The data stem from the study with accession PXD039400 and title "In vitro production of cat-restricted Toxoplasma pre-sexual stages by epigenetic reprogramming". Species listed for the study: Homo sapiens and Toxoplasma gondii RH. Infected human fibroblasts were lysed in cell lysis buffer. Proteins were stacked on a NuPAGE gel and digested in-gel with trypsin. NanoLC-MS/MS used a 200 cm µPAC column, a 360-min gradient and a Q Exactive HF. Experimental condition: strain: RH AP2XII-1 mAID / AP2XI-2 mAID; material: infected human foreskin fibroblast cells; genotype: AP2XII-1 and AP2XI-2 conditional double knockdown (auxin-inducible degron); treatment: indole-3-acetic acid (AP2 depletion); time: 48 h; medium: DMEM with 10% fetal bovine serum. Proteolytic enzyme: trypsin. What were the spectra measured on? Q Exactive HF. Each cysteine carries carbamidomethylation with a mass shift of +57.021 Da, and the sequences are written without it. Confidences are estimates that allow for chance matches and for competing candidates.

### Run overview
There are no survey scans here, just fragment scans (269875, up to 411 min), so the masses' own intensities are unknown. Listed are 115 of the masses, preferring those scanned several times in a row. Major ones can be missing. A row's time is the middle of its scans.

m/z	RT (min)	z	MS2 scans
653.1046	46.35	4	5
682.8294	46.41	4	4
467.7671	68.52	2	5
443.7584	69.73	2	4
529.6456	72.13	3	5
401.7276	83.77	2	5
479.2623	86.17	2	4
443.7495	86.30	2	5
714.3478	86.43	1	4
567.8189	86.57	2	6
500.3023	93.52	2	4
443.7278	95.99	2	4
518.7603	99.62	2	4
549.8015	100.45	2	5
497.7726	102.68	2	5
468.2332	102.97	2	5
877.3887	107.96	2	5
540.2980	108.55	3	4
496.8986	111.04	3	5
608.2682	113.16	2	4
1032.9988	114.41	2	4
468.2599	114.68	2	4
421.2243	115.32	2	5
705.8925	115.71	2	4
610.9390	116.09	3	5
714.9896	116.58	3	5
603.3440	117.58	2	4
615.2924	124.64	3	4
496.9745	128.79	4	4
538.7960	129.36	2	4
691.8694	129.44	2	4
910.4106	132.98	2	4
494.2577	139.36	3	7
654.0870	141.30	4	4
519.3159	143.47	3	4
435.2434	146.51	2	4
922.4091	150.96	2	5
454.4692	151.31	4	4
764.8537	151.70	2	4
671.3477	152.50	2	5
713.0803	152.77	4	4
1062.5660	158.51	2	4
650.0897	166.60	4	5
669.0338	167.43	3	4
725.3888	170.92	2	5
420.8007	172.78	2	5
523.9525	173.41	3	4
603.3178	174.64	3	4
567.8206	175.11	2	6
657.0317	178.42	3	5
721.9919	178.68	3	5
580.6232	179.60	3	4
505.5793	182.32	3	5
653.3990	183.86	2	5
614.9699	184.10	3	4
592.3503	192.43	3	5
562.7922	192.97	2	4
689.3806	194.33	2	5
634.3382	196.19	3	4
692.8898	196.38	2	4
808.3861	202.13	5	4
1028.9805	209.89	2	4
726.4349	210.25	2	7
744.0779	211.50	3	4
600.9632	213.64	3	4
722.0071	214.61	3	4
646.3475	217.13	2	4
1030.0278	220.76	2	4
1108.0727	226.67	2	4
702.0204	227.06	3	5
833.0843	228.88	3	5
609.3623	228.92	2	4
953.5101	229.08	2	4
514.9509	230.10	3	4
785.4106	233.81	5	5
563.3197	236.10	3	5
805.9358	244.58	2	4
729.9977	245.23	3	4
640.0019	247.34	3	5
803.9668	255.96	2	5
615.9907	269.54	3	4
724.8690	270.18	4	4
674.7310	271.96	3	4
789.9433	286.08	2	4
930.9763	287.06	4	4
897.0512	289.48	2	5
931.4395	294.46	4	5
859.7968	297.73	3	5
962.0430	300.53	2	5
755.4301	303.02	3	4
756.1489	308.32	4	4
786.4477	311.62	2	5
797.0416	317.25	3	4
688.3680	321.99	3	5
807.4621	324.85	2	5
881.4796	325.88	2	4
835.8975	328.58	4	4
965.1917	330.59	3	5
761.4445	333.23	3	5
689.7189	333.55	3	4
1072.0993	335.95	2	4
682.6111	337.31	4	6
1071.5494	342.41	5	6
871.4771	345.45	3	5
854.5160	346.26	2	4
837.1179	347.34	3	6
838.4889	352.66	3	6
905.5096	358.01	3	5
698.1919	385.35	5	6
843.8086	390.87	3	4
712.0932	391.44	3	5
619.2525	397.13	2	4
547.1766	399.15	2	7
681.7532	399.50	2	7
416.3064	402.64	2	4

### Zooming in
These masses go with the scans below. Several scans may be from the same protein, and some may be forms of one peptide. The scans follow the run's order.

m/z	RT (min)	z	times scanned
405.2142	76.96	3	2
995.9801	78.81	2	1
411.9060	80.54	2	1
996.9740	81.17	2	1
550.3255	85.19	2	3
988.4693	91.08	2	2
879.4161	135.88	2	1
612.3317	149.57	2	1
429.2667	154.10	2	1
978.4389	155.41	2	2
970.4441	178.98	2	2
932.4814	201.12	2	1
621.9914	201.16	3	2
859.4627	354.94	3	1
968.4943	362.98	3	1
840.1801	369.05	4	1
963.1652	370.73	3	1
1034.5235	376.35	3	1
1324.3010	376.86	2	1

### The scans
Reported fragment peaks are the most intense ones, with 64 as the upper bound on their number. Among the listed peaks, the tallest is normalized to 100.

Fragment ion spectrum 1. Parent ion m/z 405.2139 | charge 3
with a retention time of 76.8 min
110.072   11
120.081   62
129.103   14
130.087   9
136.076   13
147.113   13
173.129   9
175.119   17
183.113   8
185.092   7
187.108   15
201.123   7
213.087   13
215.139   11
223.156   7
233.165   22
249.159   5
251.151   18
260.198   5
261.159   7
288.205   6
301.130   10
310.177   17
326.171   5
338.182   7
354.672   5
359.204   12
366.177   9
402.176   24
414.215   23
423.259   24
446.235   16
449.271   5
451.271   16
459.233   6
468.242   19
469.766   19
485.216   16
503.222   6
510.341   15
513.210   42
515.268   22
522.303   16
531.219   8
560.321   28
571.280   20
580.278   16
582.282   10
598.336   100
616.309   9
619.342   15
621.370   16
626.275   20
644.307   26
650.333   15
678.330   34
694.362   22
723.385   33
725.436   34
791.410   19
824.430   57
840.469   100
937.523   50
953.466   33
Fragment matches: 147.113 [y1]; 310.177 [y2]; 423.259 [y3]; 560.321 [y4]; 723.385 [y5]; 824.430 [y6]; 953.466 [y7]; 261.159 [b2]; 129.103 [y1-H2O]; 130.087 [y1-NH3]; 468.242 [y7-H2O^2+]; 233.165 [a2]; 402.176 [int. TYH]; 414.215 [int. YHL]; 531.219 [int. ETYH]; 110.072 [imm H]; 120.081 [imm F]; 136.076 [imm Y]
Leading candidate: FLETYHLYK
ID confidence: 99%
Source protein: Uncharacterized protein (TGRH88_008030, A0A7J6KD13, Toxoplasma gondii)

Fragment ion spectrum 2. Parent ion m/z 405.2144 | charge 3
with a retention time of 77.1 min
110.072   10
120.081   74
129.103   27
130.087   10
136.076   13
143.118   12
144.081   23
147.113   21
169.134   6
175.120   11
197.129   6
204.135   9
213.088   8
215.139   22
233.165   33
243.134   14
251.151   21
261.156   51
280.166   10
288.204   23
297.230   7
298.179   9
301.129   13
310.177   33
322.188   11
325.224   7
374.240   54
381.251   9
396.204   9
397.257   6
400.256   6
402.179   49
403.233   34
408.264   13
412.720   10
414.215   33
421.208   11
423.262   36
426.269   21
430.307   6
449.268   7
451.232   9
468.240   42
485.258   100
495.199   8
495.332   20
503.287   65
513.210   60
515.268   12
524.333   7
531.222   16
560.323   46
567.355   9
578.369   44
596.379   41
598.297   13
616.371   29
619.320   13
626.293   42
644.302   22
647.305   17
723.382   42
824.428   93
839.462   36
Same precursor as scan 1 and at about the same time. Recurring here: scan 1's b2, y1, y2, y3, y4, y5 and y6.
Fragment matches: 147.113 [y1]; 310.177 [y2]; 423.262 [y3]; 560.323 [y4]; 723.382 [y5]; 824.428 [y6]; 412.720 [y6^2+]; 261.156 [b2]; 129.103 [y1-H2O]; 130.087 [y1-NH3]; 468.240 [y7-H2O^2+]; 233.165 [a2]; 402.179 [int. TYH]; 414.215 [int. YHL]; 531.222 [int. ETYH]; 110.072 [imm H]; 120.081 [imm F]; 136.076 [imm Y]
Leading candidate: FLETYHLYK
ID confidence: 99%
Source protein: Uncharacterized protein (TGRH88_008030, A0A7J6KD13, Toxoplasma gondii)
Looks chimeric with: GIKPVTLELGGK/3 at m/z 404.59, with 204.135 [y2]; 374.240 [y4]; 495.332 [b5]; 503.287 [y5]; 596.379 [b6]; 616.371 [y6]

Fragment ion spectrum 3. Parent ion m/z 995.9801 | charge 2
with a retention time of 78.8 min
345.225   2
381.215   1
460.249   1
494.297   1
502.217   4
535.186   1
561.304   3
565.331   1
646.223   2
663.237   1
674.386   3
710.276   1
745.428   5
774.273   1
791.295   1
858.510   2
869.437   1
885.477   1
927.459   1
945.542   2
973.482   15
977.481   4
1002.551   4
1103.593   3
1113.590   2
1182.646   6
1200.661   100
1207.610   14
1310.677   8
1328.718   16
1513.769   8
Fragment matches: 345.225 [y3]; 460.249 [y4]; 561.304 [y5]; 674.386 [y6]; 745.428 [y7]; 858.510 [y8]; 945.542 [y9]; 1002.551 [y10]; 1103.593 [y11]; 1200.661 [y12]; 1328.718 [y13]; 1513.769 [y15]; 535.186 [b5]; 663.237 [b6]; 791.295 [b7]; 1182.646 [y12-H2O]; 646.223 [b6-NH3]; 774.273 [b7-NH3]
Leading candidate: SM[Oxidation]ENGQQPTGSLALTDAVR
ID confidence: 99%
Source protein: Uncharacterized protein (TGRH88_008030, A0A7J6KD13, Toxoplasma gondii)

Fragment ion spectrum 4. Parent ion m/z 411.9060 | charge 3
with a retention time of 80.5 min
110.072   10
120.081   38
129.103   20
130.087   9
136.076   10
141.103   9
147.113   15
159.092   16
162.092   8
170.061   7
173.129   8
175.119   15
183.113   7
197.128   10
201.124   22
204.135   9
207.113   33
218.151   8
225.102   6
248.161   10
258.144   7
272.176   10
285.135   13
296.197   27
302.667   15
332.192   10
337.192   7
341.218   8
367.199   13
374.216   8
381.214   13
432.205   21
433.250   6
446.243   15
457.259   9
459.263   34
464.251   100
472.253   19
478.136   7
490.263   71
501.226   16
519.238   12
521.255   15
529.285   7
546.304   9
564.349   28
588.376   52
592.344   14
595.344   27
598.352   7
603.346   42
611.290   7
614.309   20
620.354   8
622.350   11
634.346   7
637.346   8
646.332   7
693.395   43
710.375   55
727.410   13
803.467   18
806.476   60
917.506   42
Fragment matches: 147.113 [y1]; 204.135 [y2]; 367.199 [y3]; 464.251 [y4]; 592.344 [y5]; 693.395 [y6]; 806.476 [y7]; 129.103 [y1-H2O]; 130.087 [y1-NH3]; 446.243 [y4-H2O]; 917.506 [y8-NH3]; 459.263 [y8-NH3^2+]; 272.176 [a2]; 490.263 [int. TKPY]; 136.076 [imm Y]; 159.092 [imm W]
Leading candidate: LWQLTKPYGK
ID confidence: 99%
Source protein: Uncharacterized protein (TGRH88_008030, A0A7J6KD13, Toxoplasma gondii)

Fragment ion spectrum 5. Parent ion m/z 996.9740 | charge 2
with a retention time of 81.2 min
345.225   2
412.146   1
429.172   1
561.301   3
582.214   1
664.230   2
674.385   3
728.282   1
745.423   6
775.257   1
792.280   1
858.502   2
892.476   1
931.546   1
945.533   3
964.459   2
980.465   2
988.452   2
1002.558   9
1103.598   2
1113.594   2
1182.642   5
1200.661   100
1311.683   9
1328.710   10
Fragment matches: 345.225 [y3]; 561.301 [y5]; 674.385 [y6]; 745.423 [y7]; 858.502 [y8]; 945.533 [y9]; 1002.558 [y10]; 1103.598 [y11]; 1200.661 [y12]; 1328.710 [y13]; 664.230 [b6]; 792.280 [b7]; 1182.642 [y12-H2O]; 1311.683 [y13-NH3]; 728.282 [b7-CH4SO]; 775.257 [b7-NH3]; 429.172 [int. N[Deamidated]GQQ]
Leading candidate: SM[Oxidation]EN[Deamidated]GQQPTGSLALTDAVR isolated at M+1
ID confidence: 85%
Close rivals: other - 15%
Source protein: Uncharacterized protein (TGRH88_008030, A0A7J6KD13, Toxoplasma gondii)

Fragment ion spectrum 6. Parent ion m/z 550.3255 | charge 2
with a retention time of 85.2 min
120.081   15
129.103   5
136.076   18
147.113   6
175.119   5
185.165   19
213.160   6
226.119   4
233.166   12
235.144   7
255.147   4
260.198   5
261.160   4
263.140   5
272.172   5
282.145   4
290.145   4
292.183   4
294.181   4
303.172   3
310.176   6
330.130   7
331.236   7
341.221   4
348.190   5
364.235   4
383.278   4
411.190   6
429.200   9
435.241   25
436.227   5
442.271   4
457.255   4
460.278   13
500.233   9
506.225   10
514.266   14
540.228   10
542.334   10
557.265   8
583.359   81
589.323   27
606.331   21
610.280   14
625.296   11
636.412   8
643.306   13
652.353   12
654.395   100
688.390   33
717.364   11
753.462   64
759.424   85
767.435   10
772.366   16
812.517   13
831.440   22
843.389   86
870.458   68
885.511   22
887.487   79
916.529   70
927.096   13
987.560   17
Fragment matches: 147.113 [y1]; 260.198 [y2]; 331.236 [y3]; 460.278 [y4]; 589.323 [y5]; 688.390 [y6]; 759.424 [y7]; 887.487 [y8]; 213.160 [b2]; 341.221 [b3]; 129.103 [y1-H2O]; 442.271 [y4-H2O]; 870.458 [y8-NH3]; 435.241 [y8-H2O^2+]; 185.165 [a2]; 330.130 [int. EEA]; 429.200 [int. AVEE]
Leading candidate: LVQAVEEALK
ID confidence: 99%
Source protein: Uncharacterized protein (TGRH88_008030, A0A7J6KD13, Toxoplasma gondii)

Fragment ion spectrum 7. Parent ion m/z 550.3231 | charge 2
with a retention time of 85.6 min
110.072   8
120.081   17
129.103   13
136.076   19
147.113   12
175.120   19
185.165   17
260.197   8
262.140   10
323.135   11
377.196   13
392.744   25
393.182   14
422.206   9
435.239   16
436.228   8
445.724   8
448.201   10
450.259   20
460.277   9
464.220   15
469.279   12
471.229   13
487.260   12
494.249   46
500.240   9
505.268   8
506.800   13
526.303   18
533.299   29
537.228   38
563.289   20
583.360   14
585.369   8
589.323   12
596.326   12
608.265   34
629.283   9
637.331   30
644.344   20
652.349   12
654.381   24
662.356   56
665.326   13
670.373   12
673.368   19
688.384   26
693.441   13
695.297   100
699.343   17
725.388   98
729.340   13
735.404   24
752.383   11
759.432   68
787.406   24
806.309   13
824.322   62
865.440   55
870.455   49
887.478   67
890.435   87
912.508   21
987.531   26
Same precursor as scan 6 and at about the same time. Shared peaks include scan 6's y1, y2, y4, y5, y6, y7 and y8.
Fragment matches: 147.113 [y1]; 260.197 [y2]; 460.277 [y4]; 589.323 [y5]; 688.384 [y6]; 759.432 [y7]; 887.478 [y8]; 129.103 [y1-H2O]; 670.373 [y6-H2O]; 870.455 [y8-NH3]; 435.239 [y8-H2O^2+]; 752.383 [b7-NH3]; 185.165 [a2]
Leading candidate: LVQAVEEALK
ID confidence: 99%
Source protein: Uncharacterized protein (TGRH88_008030, A0A7J6KD13, Toxoplasma gondii)

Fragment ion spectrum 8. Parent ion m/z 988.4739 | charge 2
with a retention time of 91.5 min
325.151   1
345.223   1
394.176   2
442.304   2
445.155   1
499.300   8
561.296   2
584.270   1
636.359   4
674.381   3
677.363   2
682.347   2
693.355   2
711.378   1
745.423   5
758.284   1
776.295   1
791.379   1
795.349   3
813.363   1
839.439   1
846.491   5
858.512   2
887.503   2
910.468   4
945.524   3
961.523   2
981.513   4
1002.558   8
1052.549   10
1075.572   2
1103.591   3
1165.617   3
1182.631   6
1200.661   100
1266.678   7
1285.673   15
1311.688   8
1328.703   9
Against scan 3, this peptide measures about 15.01 Da lighter. Shared peaks include that scan's y6, y7, y8, y9, y10, y11, y12 and y13. Shifted by that mass: scan 3's b7 to 776.295.
Fragment matches: 345.223 [y3]; 561.296 [y5]; 674.381 [y6]; 745.423 [y7]; 858.512 [y8]; 945.524 [y9]; 1002.558 [y10]; 1103.591 [y11]; 1200.661 [y12]; 1328.703 [y13]; 776.295 [b7]; 1182.631 [y12-H2O]; 1311.688 [y13-NH3]; 758.284 [b7-H2O]
Leading candidate: SMEN[Deamidated]GQQPTGSLALTDAVR
ID confidence: 90%
Source protein: Uncharacterized protein (TGRH88_008030, A0A7J6KD13, Toxoplasma gondii)

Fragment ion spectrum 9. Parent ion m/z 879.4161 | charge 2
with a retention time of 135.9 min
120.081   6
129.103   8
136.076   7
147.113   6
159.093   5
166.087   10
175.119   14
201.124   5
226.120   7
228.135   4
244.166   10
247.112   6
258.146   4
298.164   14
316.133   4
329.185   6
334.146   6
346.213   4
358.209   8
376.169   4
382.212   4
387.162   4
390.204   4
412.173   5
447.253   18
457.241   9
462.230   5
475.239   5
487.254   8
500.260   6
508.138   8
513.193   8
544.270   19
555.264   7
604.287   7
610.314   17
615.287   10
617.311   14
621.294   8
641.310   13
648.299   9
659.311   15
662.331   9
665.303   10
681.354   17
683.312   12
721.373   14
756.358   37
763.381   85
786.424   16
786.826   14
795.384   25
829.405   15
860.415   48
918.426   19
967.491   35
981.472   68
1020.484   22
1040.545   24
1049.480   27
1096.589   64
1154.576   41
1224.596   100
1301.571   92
Fragment matches: 147.113 [y1]; 346.213 [y3]; 447.253 [y4]; 610.314 [y5]; 681.354 [y6]; 981.472 [y8]; 1224.596 [y10]; 247.112 [b2]; 334.146 [b3]; 129.103 [y1-H2O]; 201.124 [y2-NH3]; 329.185 [y3-NH3]; 604.287 [y10-NH3^2+]; 316.133 [b3-H2O]; 136.076 [imm Y]; 159.093 [imm W]
Leading candidate: VM[Oxidation]SAQGWWNAYTQAK isolated at M+1
ID confidence: 99%
Source protein: Uncharacterized protein (TGRH88_008030, A0A7J6KD13, Toxoplasma gondii)

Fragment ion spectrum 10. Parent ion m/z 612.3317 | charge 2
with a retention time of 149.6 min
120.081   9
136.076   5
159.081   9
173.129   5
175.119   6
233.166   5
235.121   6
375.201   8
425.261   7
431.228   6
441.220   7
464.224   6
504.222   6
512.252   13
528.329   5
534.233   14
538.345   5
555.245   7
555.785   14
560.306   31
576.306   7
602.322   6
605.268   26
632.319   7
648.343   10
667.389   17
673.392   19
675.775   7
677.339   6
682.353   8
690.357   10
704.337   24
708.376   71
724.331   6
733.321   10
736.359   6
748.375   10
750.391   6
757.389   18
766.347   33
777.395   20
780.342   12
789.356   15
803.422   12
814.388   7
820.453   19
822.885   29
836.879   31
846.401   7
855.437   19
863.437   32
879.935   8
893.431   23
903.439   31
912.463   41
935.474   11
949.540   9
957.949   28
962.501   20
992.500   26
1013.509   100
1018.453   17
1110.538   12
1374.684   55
Fragment matches: 441.220 [y3]; 512.252 [y4]; 708.376 [y6]; 855.437 [y7]; 912.463 [y8]; 1013.509 [y9]; 555.785 [y10^2+]; 431.228 [int. PVAY]; 120.081 [imm F]; 136.076 [imm Y]
Leading candidate: LPTGFPVAYMK
ID confidence: 99%
Source protein: Uncharacterized protein (TGRH88_008030, A0A7J6KD13, Toxoplasma gondii)

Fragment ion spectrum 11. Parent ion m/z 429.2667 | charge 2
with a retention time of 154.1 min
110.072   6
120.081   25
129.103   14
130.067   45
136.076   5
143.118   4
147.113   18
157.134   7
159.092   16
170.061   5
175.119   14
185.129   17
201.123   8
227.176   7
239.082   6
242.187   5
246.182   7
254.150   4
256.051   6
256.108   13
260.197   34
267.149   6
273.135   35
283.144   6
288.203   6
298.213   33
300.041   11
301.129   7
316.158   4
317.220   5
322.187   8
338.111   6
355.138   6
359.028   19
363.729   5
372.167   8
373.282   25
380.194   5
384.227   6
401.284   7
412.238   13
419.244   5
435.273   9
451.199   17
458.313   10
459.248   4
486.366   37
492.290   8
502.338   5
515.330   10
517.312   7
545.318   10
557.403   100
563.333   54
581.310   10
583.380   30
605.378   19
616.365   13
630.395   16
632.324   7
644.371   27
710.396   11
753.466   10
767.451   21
Fragment matches: 147.113 [y1]; 260.197 [y2]; 373.282 [y3]; 486.366 [y4]; 557.403 [y5]; 301.129 [b2]; 372.167 [b3]; 129.103 [y1-H2O]; 242.187 [y2-H2O]; 363.729 [y6-NH3^2+]; 355.138 [b3-NH3]; 581.310 [b5-NH3]; 273.135 [a2]; 298.213 [int. AIL]; 159.092 [imm W]
Leading candidate: NWAILLK
ID confidence: 99%
Source protein: Uncharacterized protein (TGRH88_008030, A0A7J6KD13, Toxoplasma gondii)

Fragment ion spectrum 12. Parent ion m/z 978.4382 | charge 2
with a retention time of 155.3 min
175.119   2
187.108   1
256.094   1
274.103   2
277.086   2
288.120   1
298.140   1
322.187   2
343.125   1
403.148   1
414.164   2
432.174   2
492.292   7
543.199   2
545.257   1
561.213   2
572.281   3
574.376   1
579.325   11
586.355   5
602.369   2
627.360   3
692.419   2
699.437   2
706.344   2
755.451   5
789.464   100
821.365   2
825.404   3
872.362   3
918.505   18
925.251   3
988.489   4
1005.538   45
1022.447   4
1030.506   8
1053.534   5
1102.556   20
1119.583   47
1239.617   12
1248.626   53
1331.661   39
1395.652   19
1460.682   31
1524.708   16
Fragment matches: 175.119 [y1]; 322.187 [y2]; 492.292 [y4]; 579.325 [y5]; 692.419 [y6]; 789.464 [y7]; 918.505 [y8]; 1005.538 [y9]; 1119.583 [y10]; 1248.626 [y11]; 1395.652 [y12]; 1524.708 [y13]; 274.103 [b3]; 432.174 [b5]; 561.213 [b6]; 1102.556 [y10-NH3]; 1331.661 [y12-CH4SO]; 256.094 [b3-H2O]; 343.125 [b4-H2O]; 414.164 [b5-H2O]; 543.199 [b6-H2O]; 277.086 [int. EM[Oxidation]]; 288.120 [int. SAE]; 403.148 [int. DSAE]
Leading candidate: SADSAEM[Oxidation]ENSEPLSGLFR
ID confidence: 99%
Source protein: Uncharacterized protein (TGRH88_008030, A0A7J6KD13, Toxoplasma gondii)

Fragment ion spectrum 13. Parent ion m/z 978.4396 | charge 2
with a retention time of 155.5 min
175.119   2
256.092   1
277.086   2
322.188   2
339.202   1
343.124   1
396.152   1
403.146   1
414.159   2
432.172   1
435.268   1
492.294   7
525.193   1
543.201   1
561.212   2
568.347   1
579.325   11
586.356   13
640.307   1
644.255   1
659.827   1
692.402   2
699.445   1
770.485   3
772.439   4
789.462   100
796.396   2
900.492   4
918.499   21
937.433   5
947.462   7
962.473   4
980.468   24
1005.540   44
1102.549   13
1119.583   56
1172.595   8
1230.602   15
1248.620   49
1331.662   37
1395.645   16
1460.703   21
Same precursor as scan 12 and at about the same time. Recurring here: scan 12's y5, y6, y7, y8, y9, y10, y11 and y12.
Fragment matches: 175.119 [y1]; 322.188 [y2]; 435.268 [y3]; 492.294 [y4]; 579.325 [y5]; 692.402 [y6]; 789.462 [y7]; 918.499 [y8]; 1005.540 [y9]; 1119.583 [y10]; 1248.620 [y11]; 1395.645 [y12]; 432.172 [b5]; 561.212 [b6]; 772.439 [y7-NH3]; 900.492 [y8-H2O]; 1102.549 [y10-NH3]; 1230.602 [y11-H2O]; 1331.662 [y12-CH4SO]; 1460.703 [y13-CH4SO]; 256.092 [b3-H2O]; 343.124 [b4-H2O]; 414.159 [b5-H2O]; 543.201 [b6-H2O]; 644.255 [b7-CH4SO]; 277.086 [int. EM[Oxidation]]; 403.146 [int. DSAE]
Leading candidate: SADSAEM[Oxidation]ENSEPLSGLFR
ID confidence: 99%
Source protein: Uncharacterized protein (TGRH88_008030, A0A7J6KD13, Toxoplasma gondii)

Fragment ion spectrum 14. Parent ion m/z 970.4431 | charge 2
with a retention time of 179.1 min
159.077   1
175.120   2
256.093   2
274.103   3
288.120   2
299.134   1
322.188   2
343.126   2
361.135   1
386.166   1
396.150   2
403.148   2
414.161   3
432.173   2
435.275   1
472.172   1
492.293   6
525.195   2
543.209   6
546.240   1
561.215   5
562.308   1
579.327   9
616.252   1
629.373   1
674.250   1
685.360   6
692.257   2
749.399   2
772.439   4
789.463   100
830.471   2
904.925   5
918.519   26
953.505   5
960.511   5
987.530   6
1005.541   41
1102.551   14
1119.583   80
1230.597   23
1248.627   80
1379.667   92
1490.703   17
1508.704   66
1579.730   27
Against scan 12, this peptide measures about 15.99 Da lighter. The peaks in common include that scan's y1, y2, y4, y5, y7, y9, y10 and y11. Moved by the same mass: scan 12's y12 to 1379.667, y13 to 1508.704.
Fragment matches: 175.120 [y1]; 322.188 [y2]; 435.275 [y3]; 492.293 [y4]; 579.327 [y5]; 789.463 [y7]; 1005.541 [y9]; 1119.583 [y10]; 1248.627 [y11]; 1379.667 [y12]; 1508.704 [y13]; 1579.730 [y14]; 159.077 [b2]; 274.103 [b3]; 361.135 [b4]; 432.173 [b5]; 561.215 [b6]; 692.257 [b7]; 772.439 [y7-NH3]; 987.530 [y9-H2O]; 1102.551 [y10-NH3]; 1490.703 [y13-H2O]; 256.093 [b3-H2O]; 343.126 [b4-H2O]; 414.161 [b5-H2O]; 543.209 [b6-H2O]; 674.250 [b7-H2O]; 288.120 [int. SAE]; 403.148 [int. DSAE]
Leading candidate: SADSAEMENSEPLSGLFR
ID confidence: 99%
Source protein: Uncharacterized protein (TGRH88_008030, A0A7J6KD13, Toxoplasma gondii)

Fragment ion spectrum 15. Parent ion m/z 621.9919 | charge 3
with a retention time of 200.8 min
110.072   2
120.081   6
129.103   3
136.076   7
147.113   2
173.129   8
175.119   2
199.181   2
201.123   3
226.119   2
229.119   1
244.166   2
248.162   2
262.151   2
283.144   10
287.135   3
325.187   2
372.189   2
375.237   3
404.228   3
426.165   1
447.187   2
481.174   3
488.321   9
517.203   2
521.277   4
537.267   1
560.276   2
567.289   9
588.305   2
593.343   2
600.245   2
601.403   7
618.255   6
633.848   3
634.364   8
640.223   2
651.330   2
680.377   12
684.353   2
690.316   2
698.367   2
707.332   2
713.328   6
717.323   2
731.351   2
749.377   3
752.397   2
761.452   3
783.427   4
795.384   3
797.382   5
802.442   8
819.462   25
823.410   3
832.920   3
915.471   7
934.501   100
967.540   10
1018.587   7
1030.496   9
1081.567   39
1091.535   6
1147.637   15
Fragment matches: 147.113 [y1]; 248.162 [y2]; 521.277 [y4]; 634.364 [y5]; 749.377 [y6]; 1147.637 [y10]; 588.305 [y15^3+]; 201.123 [b2]; 717.323 [b6]; 129.103 [y1-H2O]; 633.848 [y11-H2O^2+]; 823.410 [y14-H2O^2+]; 173.129 [a2]; 110.072 [imm H]; 136.076 [imm Y]
Leading candidate: TVDTYHTIIADLCLTK
ID confidence: 90%
Source protein: Uncharacterized protein (TGRH88_008030, A0A7J6KD13, Toxoplasma gondii)

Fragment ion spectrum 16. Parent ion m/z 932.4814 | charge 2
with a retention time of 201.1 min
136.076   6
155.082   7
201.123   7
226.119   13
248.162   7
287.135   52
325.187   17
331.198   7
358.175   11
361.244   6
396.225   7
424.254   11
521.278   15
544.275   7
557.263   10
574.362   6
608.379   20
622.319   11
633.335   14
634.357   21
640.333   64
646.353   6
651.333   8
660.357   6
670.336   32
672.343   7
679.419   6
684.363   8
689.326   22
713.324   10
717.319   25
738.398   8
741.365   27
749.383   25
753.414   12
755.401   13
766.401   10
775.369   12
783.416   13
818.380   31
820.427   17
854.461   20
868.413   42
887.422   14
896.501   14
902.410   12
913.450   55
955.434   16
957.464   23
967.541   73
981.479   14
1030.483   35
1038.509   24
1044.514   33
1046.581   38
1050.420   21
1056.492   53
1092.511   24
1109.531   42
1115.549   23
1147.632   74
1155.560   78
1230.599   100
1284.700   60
The same neutral mass as scan 15, in a different charge state and at about the same time. Shared peaks include scan 15's b2, b6, y2, y4, y5, y6 and y10.
Fragment matches: 248.162 [y2]; 361.244 [y3]; 521.278 [y4]; 634.357 [y5]; 749.383 [y6]; 820.427 [y7]; 1046.581 [y9]; 1147.632 [y10]; 1284.700 [y11]; 201.123 [b2]; 717.319 [b6]; 818.380 [b7]; 1230.599 [b11]; 672.343 [b12^2+]; 766.401 [y13-NH3^2+]; 913.450 [b8-H2O]; 689.326 [a6]; 136.076 [imm Y]
Leading candidate: TVDTYHTIIADLCLTK
ID confidence: 99%
Source protein: Uncharacterized protein (TGRH88_008030, A0A7J6KD13, Toxoplasma gondii)

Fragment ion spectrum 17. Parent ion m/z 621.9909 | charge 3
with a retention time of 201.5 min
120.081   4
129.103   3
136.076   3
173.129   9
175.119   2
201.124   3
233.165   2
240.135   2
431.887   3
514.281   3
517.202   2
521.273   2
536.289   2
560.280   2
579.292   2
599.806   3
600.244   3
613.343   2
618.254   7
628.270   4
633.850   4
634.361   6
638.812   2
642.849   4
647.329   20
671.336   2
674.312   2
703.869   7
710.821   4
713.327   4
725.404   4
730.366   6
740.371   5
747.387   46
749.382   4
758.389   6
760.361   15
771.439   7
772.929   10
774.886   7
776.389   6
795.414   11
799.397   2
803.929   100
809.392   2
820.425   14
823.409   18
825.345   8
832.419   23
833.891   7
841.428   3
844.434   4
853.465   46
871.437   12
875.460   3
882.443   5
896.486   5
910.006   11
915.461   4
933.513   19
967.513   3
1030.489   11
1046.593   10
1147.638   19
Same neutral mass as scan 16, in a different charge state and at about the same time. Recurring here: that scan's b2, y4, y5, y6, y7, y9 and y10.
Fragment matches: 521.273 [y4]; 634.361 [y5]; 749.382 [y6]; 820.425 [y7]; 933.513 [y8]; 1046.593 [y9]; 1147.638 [y10]; 642.849 [y11^2+]; 832.419 [y14^2+]; 201.124 [b2]; 129.103 [y1-H2O]; 633.850 [y11-H2O^2+]; 823.409 [y14-H2O^2+]; 173.129 [a2]; 517.202 [int. DTYH]; 136.076 [imm Y]
Leading candidate: TVDTYHTIIADLCLTK
ID confidence: 99%
Source protein: Uncharacterized protein (TGRH88_008030, A0A7J6KD13, Toxoplasma gondii)

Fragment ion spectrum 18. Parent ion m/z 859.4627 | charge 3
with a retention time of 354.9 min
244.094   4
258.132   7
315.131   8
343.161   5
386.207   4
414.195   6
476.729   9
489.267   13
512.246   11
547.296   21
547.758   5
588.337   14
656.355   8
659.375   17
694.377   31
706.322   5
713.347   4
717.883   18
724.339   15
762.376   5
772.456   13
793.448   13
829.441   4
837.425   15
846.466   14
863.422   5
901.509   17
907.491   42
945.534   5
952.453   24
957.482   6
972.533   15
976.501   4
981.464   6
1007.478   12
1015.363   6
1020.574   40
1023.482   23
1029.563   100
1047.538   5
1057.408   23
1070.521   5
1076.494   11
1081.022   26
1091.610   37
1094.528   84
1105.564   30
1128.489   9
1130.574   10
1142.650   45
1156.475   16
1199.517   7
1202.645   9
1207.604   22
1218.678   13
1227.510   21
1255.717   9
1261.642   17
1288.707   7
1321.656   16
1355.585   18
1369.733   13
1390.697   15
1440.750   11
Fragment matches: 489.267 [y5]; 588.337 [y6]; 659.375 [y7]; 772.456 [y8]; 901.509 [y9]; 972.533 [y10]; 1029.563 [y11]; 1142.650 [y12]; 1255.717 [y13]; 724.339 [b7]; 837.425 [b8]; 952.453 [b9]; 476.729 [b9^2+]; 1023.482 [b10]; 512.246 [b10^2+]; 1094.528 [b11]; 547.758 [b11^2+]; 1207.604 [b12]; 1321.656 [b13]; 717.883 [b14^2+]; 1130.574 [b23^2+]; 706.322 [b7-H2O]; 1076.494 [b11-H2O]; 829.441 [b17-H2O^2+]; 244.094 [int. GDA]; 343.161 [int. AVGD]; 386.207 [int. NSAI]
Leading candidate: NLHSNSAIDAALNLLGAEIAVGDAVK
ID confidence: 99%
Source protein: Uncharacterized protein (TGRH88_008030, A0A7J6KD13, Toxoplasma gondii)

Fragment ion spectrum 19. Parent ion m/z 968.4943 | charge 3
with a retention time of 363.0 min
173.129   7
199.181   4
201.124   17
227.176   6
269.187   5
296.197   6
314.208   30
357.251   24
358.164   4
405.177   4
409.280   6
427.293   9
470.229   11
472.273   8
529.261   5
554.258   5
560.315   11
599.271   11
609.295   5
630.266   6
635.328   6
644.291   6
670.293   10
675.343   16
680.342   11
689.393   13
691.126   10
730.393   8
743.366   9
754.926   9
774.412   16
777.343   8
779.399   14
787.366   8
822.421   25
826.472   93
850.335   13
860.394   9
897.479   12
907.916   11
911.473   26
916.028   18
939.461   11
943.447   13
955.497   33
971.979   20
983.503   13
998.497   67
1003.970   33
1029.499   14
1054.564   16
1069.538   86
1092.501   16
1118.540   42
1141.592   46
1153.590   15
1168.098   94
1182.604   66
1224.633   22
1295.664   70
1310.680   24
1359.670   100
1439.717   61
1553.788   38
Fragment matches: 357.251 [y3]; 472.273 [y4]; 826.472 [y7]; 955.497 [y8]; 1054.564 [y9]; 1141.592 [y10]; 1359.670 [y12]; 680.342 [y12^2+]; 1003.970 [y19^2+]; 201.124 [b2]; 314.208 [b3]; 427.293 [b4]; 296.197 [b3-H2O]; 409.280 [b4-H2O]; 173.129 [a2]; 405.177 [int. VAM[Oxidation]S]
Leading candidate: SLLLLEDLGSSMADVAM[Oxidation]SVEPEKDPLK
ID confidence: 85%
Close rivals: other - 15%
Source protein: Uncharacterized protein (TGRH88_008030, A0A7J6KD13, Toxoplasma gondii)
Looks chimeric with: AASTTAAALHASAESAEPGESLDALLEQLASHVDSLQGR/4 at m/z 969.49, with 560.315 [y5]; 675.343 [y6]; 774.412 [y7]; 998.497 [y9]; 1069.538 [y10]; 1310.680 [y12]; 1439.717 [y13]

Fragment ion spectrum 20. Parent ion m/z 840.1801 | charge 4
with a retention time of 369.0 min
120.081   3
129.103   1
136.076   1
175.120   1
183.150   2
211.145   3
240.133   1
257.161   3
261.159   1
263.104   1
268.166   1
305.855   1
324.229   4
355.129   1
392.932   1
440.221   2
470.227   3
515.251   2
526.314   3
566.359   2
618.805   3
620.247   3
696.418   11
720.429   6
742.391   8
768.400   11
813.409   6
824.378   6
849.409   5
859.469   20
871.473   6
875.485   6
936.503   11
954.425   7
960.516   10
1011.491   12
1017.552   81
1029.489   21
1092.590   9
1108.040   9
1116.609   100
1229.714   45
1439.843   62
Fragment matches: 175.120 [y1]; 526.314 [y4]; 696.418 [y6]; 859.469 [y7]; 960.516 [y8]; 1017.552 [y9]; 1116.609 [y10]; 1229.714 [y11]; 1439.843 [y13]; 720.429 [y13^2+]; 257.161 [b2]; 240.133 [b2-NH3]; 440.221 [b4-NH3]; 768.400 [b7-NH3]; 1011.491 [b9-NH3]; 183.150 [int. PL-CO]; 211.145 [int. PL]; 263.104 [int. DF]; 324.229 [int. PLL]; 120.081 [imm F]; 136.076 [imm Y]
Leading candidate: QKAESLQQDFGFDFYNPLLVGTYAVTHLR
ID confidence: 90%
Source protein: Uncharacterized protein (TGRH88_008030, A0A7J6KD13, Toxoplasma gondii)

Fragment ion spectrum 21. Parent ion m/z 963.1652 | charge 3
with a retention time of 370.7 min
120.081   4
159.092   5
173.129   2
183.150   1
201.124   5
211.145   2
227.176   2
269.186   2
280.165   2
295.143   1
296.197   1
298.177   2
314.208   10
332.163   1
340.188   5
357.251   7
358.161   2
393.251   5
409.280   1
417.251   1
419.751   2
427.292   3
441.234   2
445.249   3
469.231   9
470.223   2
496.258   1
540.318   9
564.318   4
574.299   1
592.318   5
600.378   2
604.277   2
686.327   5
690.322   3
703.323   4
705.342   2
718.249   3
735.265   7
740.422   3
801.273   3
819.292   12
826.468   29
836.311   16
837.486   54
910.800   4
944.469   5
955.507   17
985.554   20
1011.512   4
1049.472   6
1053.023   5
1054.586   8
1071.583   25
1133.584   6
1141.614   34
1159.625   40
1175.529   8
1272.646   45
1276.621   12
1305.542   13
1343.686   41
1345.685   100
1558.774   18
Compared with scan 19, this peptide measures about 15.99 Da lighter. The peaks in common include scan 19's b2, b3, b4, y3, y7, y8, y9 and y10. Moved by the same mass: scan 19's y12 to 1343.686.
Fragment matches: 357.251 [y3]; 600.378 [y5]; 826.468 [y7]; 955.507 [y8]; 1054.586 [y9]; 1141.614 [y10]; 1272.646 [y11]; 1343.686 [y12]; 201.124 [b2]; 314.208 [b3]; 427.292 [b4]; 296.197 [b3-H2O]; 409.280 [b4-H2O]; 173.129 [a2]; 358.161 [int. LED]; 470.223 [int. PEKD]
Leading candidate: SLLLLEDLGSSMADVAMSVEPEKDPLK
ID confidence: 90%
Source protein: Uncharacterized protein (TGRH88_008030, A0A7J6KD13, Toxoplasma gondii)

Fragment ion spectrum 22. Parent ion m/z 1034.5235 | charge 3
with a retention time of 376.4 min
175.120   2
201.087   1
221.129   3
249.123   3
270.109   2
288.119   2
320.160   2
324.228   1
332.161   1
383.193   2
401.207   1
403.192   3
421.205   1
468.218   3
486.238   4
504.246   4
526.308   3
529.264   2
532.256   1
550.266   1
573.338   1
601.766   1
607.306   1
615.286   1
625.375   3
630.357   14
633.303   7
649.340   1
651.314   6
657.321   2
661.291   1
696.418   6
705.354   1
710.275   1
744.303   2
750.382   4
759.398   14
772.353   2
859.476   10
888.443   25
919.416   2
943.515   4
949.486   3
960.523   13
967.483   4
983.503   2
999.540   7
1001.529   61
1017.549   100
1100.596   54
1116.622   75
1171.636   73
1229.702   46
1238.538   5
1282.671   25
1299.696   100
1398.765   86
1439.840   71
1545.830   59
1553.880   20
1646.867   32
Against scan 20, this peptide measures about 256.14 Da lighter. Recurring here: scan 20's y4, y6, y7, y8, y9, y10, y11 and y13.
Fragment matches: 175.120 [y1]; 526.308 [y4]; 625.375 [y5]; 696.418 [y6]; 859.476 [y7]; 960.523 [y8]; 1017.549 [y9]; 1116.622 [y10]; 1229.702 [y11]; 1439.840 [y13]; 1553.880 [y14]; 201.087 [b2]; 288.119 [b3]; 401.207 [b4]; 529.264 [b5]; 657.321 [b6]; 772.353 [b7]; 919.416 [b8]; 1238.538 [b11]; 943.515 [y8-NH3]; 999.540 [y9-H2O]; 270.109 [b3-H2O]; 383.193 [b4-H2O]; 324.228 [int. PLL]
Leading candidate: AESLQQDFGFDFYNPLLVGTYAVTHLR
ID confidence: 99%
Source protein: Uncharacterized protein (TGRH88_008030, A0A7J6KD13, Toxoplasma gondii)
Looks chimeric with: TFATTFVQAVLEEGGLLDR/2 at m/z 1034.04, with 249.123 [b2]; 320.160 [b3]; 573.338 [y5]; 630.357 [y6]; 759.398 [y7]; 888.443 [y8]; 967.483 [b9]; 1001.529 [y9]; 1100.596 [y10]; 1171.636 [y11]; 1299.696 [y12]; 1398.765 [y13]; 1545.830 [y14]; 1646.867 [y15]

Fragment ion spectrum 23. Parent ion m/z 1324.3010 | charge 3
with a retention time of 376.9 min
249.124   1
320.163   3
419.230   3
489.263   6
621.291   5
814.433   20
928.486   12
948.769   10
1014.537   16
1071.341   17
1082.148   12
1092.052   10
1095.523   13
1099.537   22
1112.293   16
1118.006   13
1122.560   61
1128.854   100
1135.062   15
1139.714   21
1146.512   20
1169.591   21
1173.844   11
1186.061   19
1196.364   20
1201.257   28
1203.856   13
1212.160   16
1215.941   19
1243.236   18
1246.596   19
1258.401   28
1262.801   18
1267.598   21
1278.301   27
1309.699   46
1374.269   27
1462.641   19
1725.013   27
Fragment matches: 489.263 [y4]; 814.433 [y7]; 928.486 [y8]; 1099.537 [y10]; 1246.596 [y11]; 249.124 [b2]; 320.163 [b3]; 419.230 [b4]
Leading candidate: TFAVQGCM[Oxidation]PLSSATAAAESDLLGVITDFGNNPLDDVQK isolated at M+2
ID confidence: 40%
Close rivals: TFAVQ[Deamidated]GCM[Oxidation]PLSSATAAAESDLLGVITDFGNNPLDDVQK isolated at M+1 - 20%; other - 40%
Source protein: Uncharacterized protein (TGRH88_008030, A0A7J6KD13, Toxoplasma gondii), if the peptide is right

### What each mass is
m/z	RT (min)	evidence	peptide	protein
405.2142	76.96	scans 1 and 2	FLETYHLYK	Uncharacterized protein (A0A7J6KD13)
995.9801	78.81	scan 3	SM[Oxidation]ENGQQPTGSLALTDAVR	Uncharacterized protein (A0A7J6KD13)
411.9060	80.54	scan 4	LWQLTKPYGK	Uncharacterized protein (A0A7J6KD13)
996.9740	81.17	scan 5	SM[Oxidation]EN[Deamidated]GQQPTGSLALTDAVR isolated at M+1	Uncharacterized protein (A0A7J6KD13)
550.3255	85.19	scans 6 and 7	LVQAVEEALK	Uncharacterized protein (A0A7J6KD13)
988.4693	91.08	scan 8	SMEN[Deamidated]GQQPTGSLALTDAVR	Uncharacterized protein (A0A7J6KD13)
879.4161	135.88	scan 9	VM[Oxidation]SAQGWWNAYTQAK isolated at M+1	Uncharacterized protein (A0A7J6KD13)
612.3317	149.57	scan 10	LPTGFPVAYMK	Uncharacterized protein (A0A7J6KD13)
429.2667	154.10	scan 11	NWAILLK	Uncharacterized protein (A0A7J6KD13)
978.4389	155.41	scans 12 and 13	SADSAEM[Oxidation]ENSEPLSGLFR	Uncharacterized protein (A0A7J6KD13)
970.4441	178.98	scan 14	SADSAEMENSEPLSGLFR	Uncharacterized protein (A0A7J6KD13)
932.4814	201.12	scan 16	TVDTYHTIIADLCLTK	Uncharacterized protein (A0A7J6KD13)
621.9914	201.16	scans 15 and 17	TVDTYHTIIADLCLTK	Uncharacterized protein (A0A7J6KD13)
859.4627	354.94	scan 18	NLHSNSAIDAALNLLGAEIAVGDAVK	Uncharacterized protein (A0A7J6KD13)
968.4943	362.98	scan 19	SLLLLEDLGSSMADVAM[Oxidation]SVEPEKDPLK	Uncharacterized protein (A0A7J6KD13)
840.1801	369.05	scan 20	QKAESLQQDFGFDFYNPLLVGTYAVTHLR	Uncharacterized protein (A0A7J6KD13)
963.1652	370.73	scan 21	SLLLLEDLGSSMADVAMSVEPEKDPLK	Uncharacterized protein (A0A7J6KD13)
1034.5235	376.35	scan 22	AESLQQDFGFDFYNPLLVGTYAVTHLR	Uncharacterized protein (A0A7J6KD13)
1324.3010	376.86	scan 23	TFAVQGCM[Oxidation]PLSSATAAAESDLLGVITDFGNNPLDDVQK isolated at M+2 (only a guess)	Uncharacterized protein (A0A7J6KD13), if the peptide is right

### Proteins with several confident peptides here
- Scans 1, 2, 3, 4, 5, 6, 7, 8, 9, 10, 11, 12, 13, 14, 15, 16, 17, 18, 19, 20, 21 and 22: 13 peptides of Uncharacterized protein (TGRH88_008030, A0A7J6KD13, Toxoplasma gondii). These scans cover residues 974-983, 992-1017, 1059-1074, 1093-1107, 1111-1136, 1171-1179, 1280-1290, 1300-1309, 1334-1360, 1375-1403 and 1415-1432 of its 1796 residues. Scan 23 may belong here too.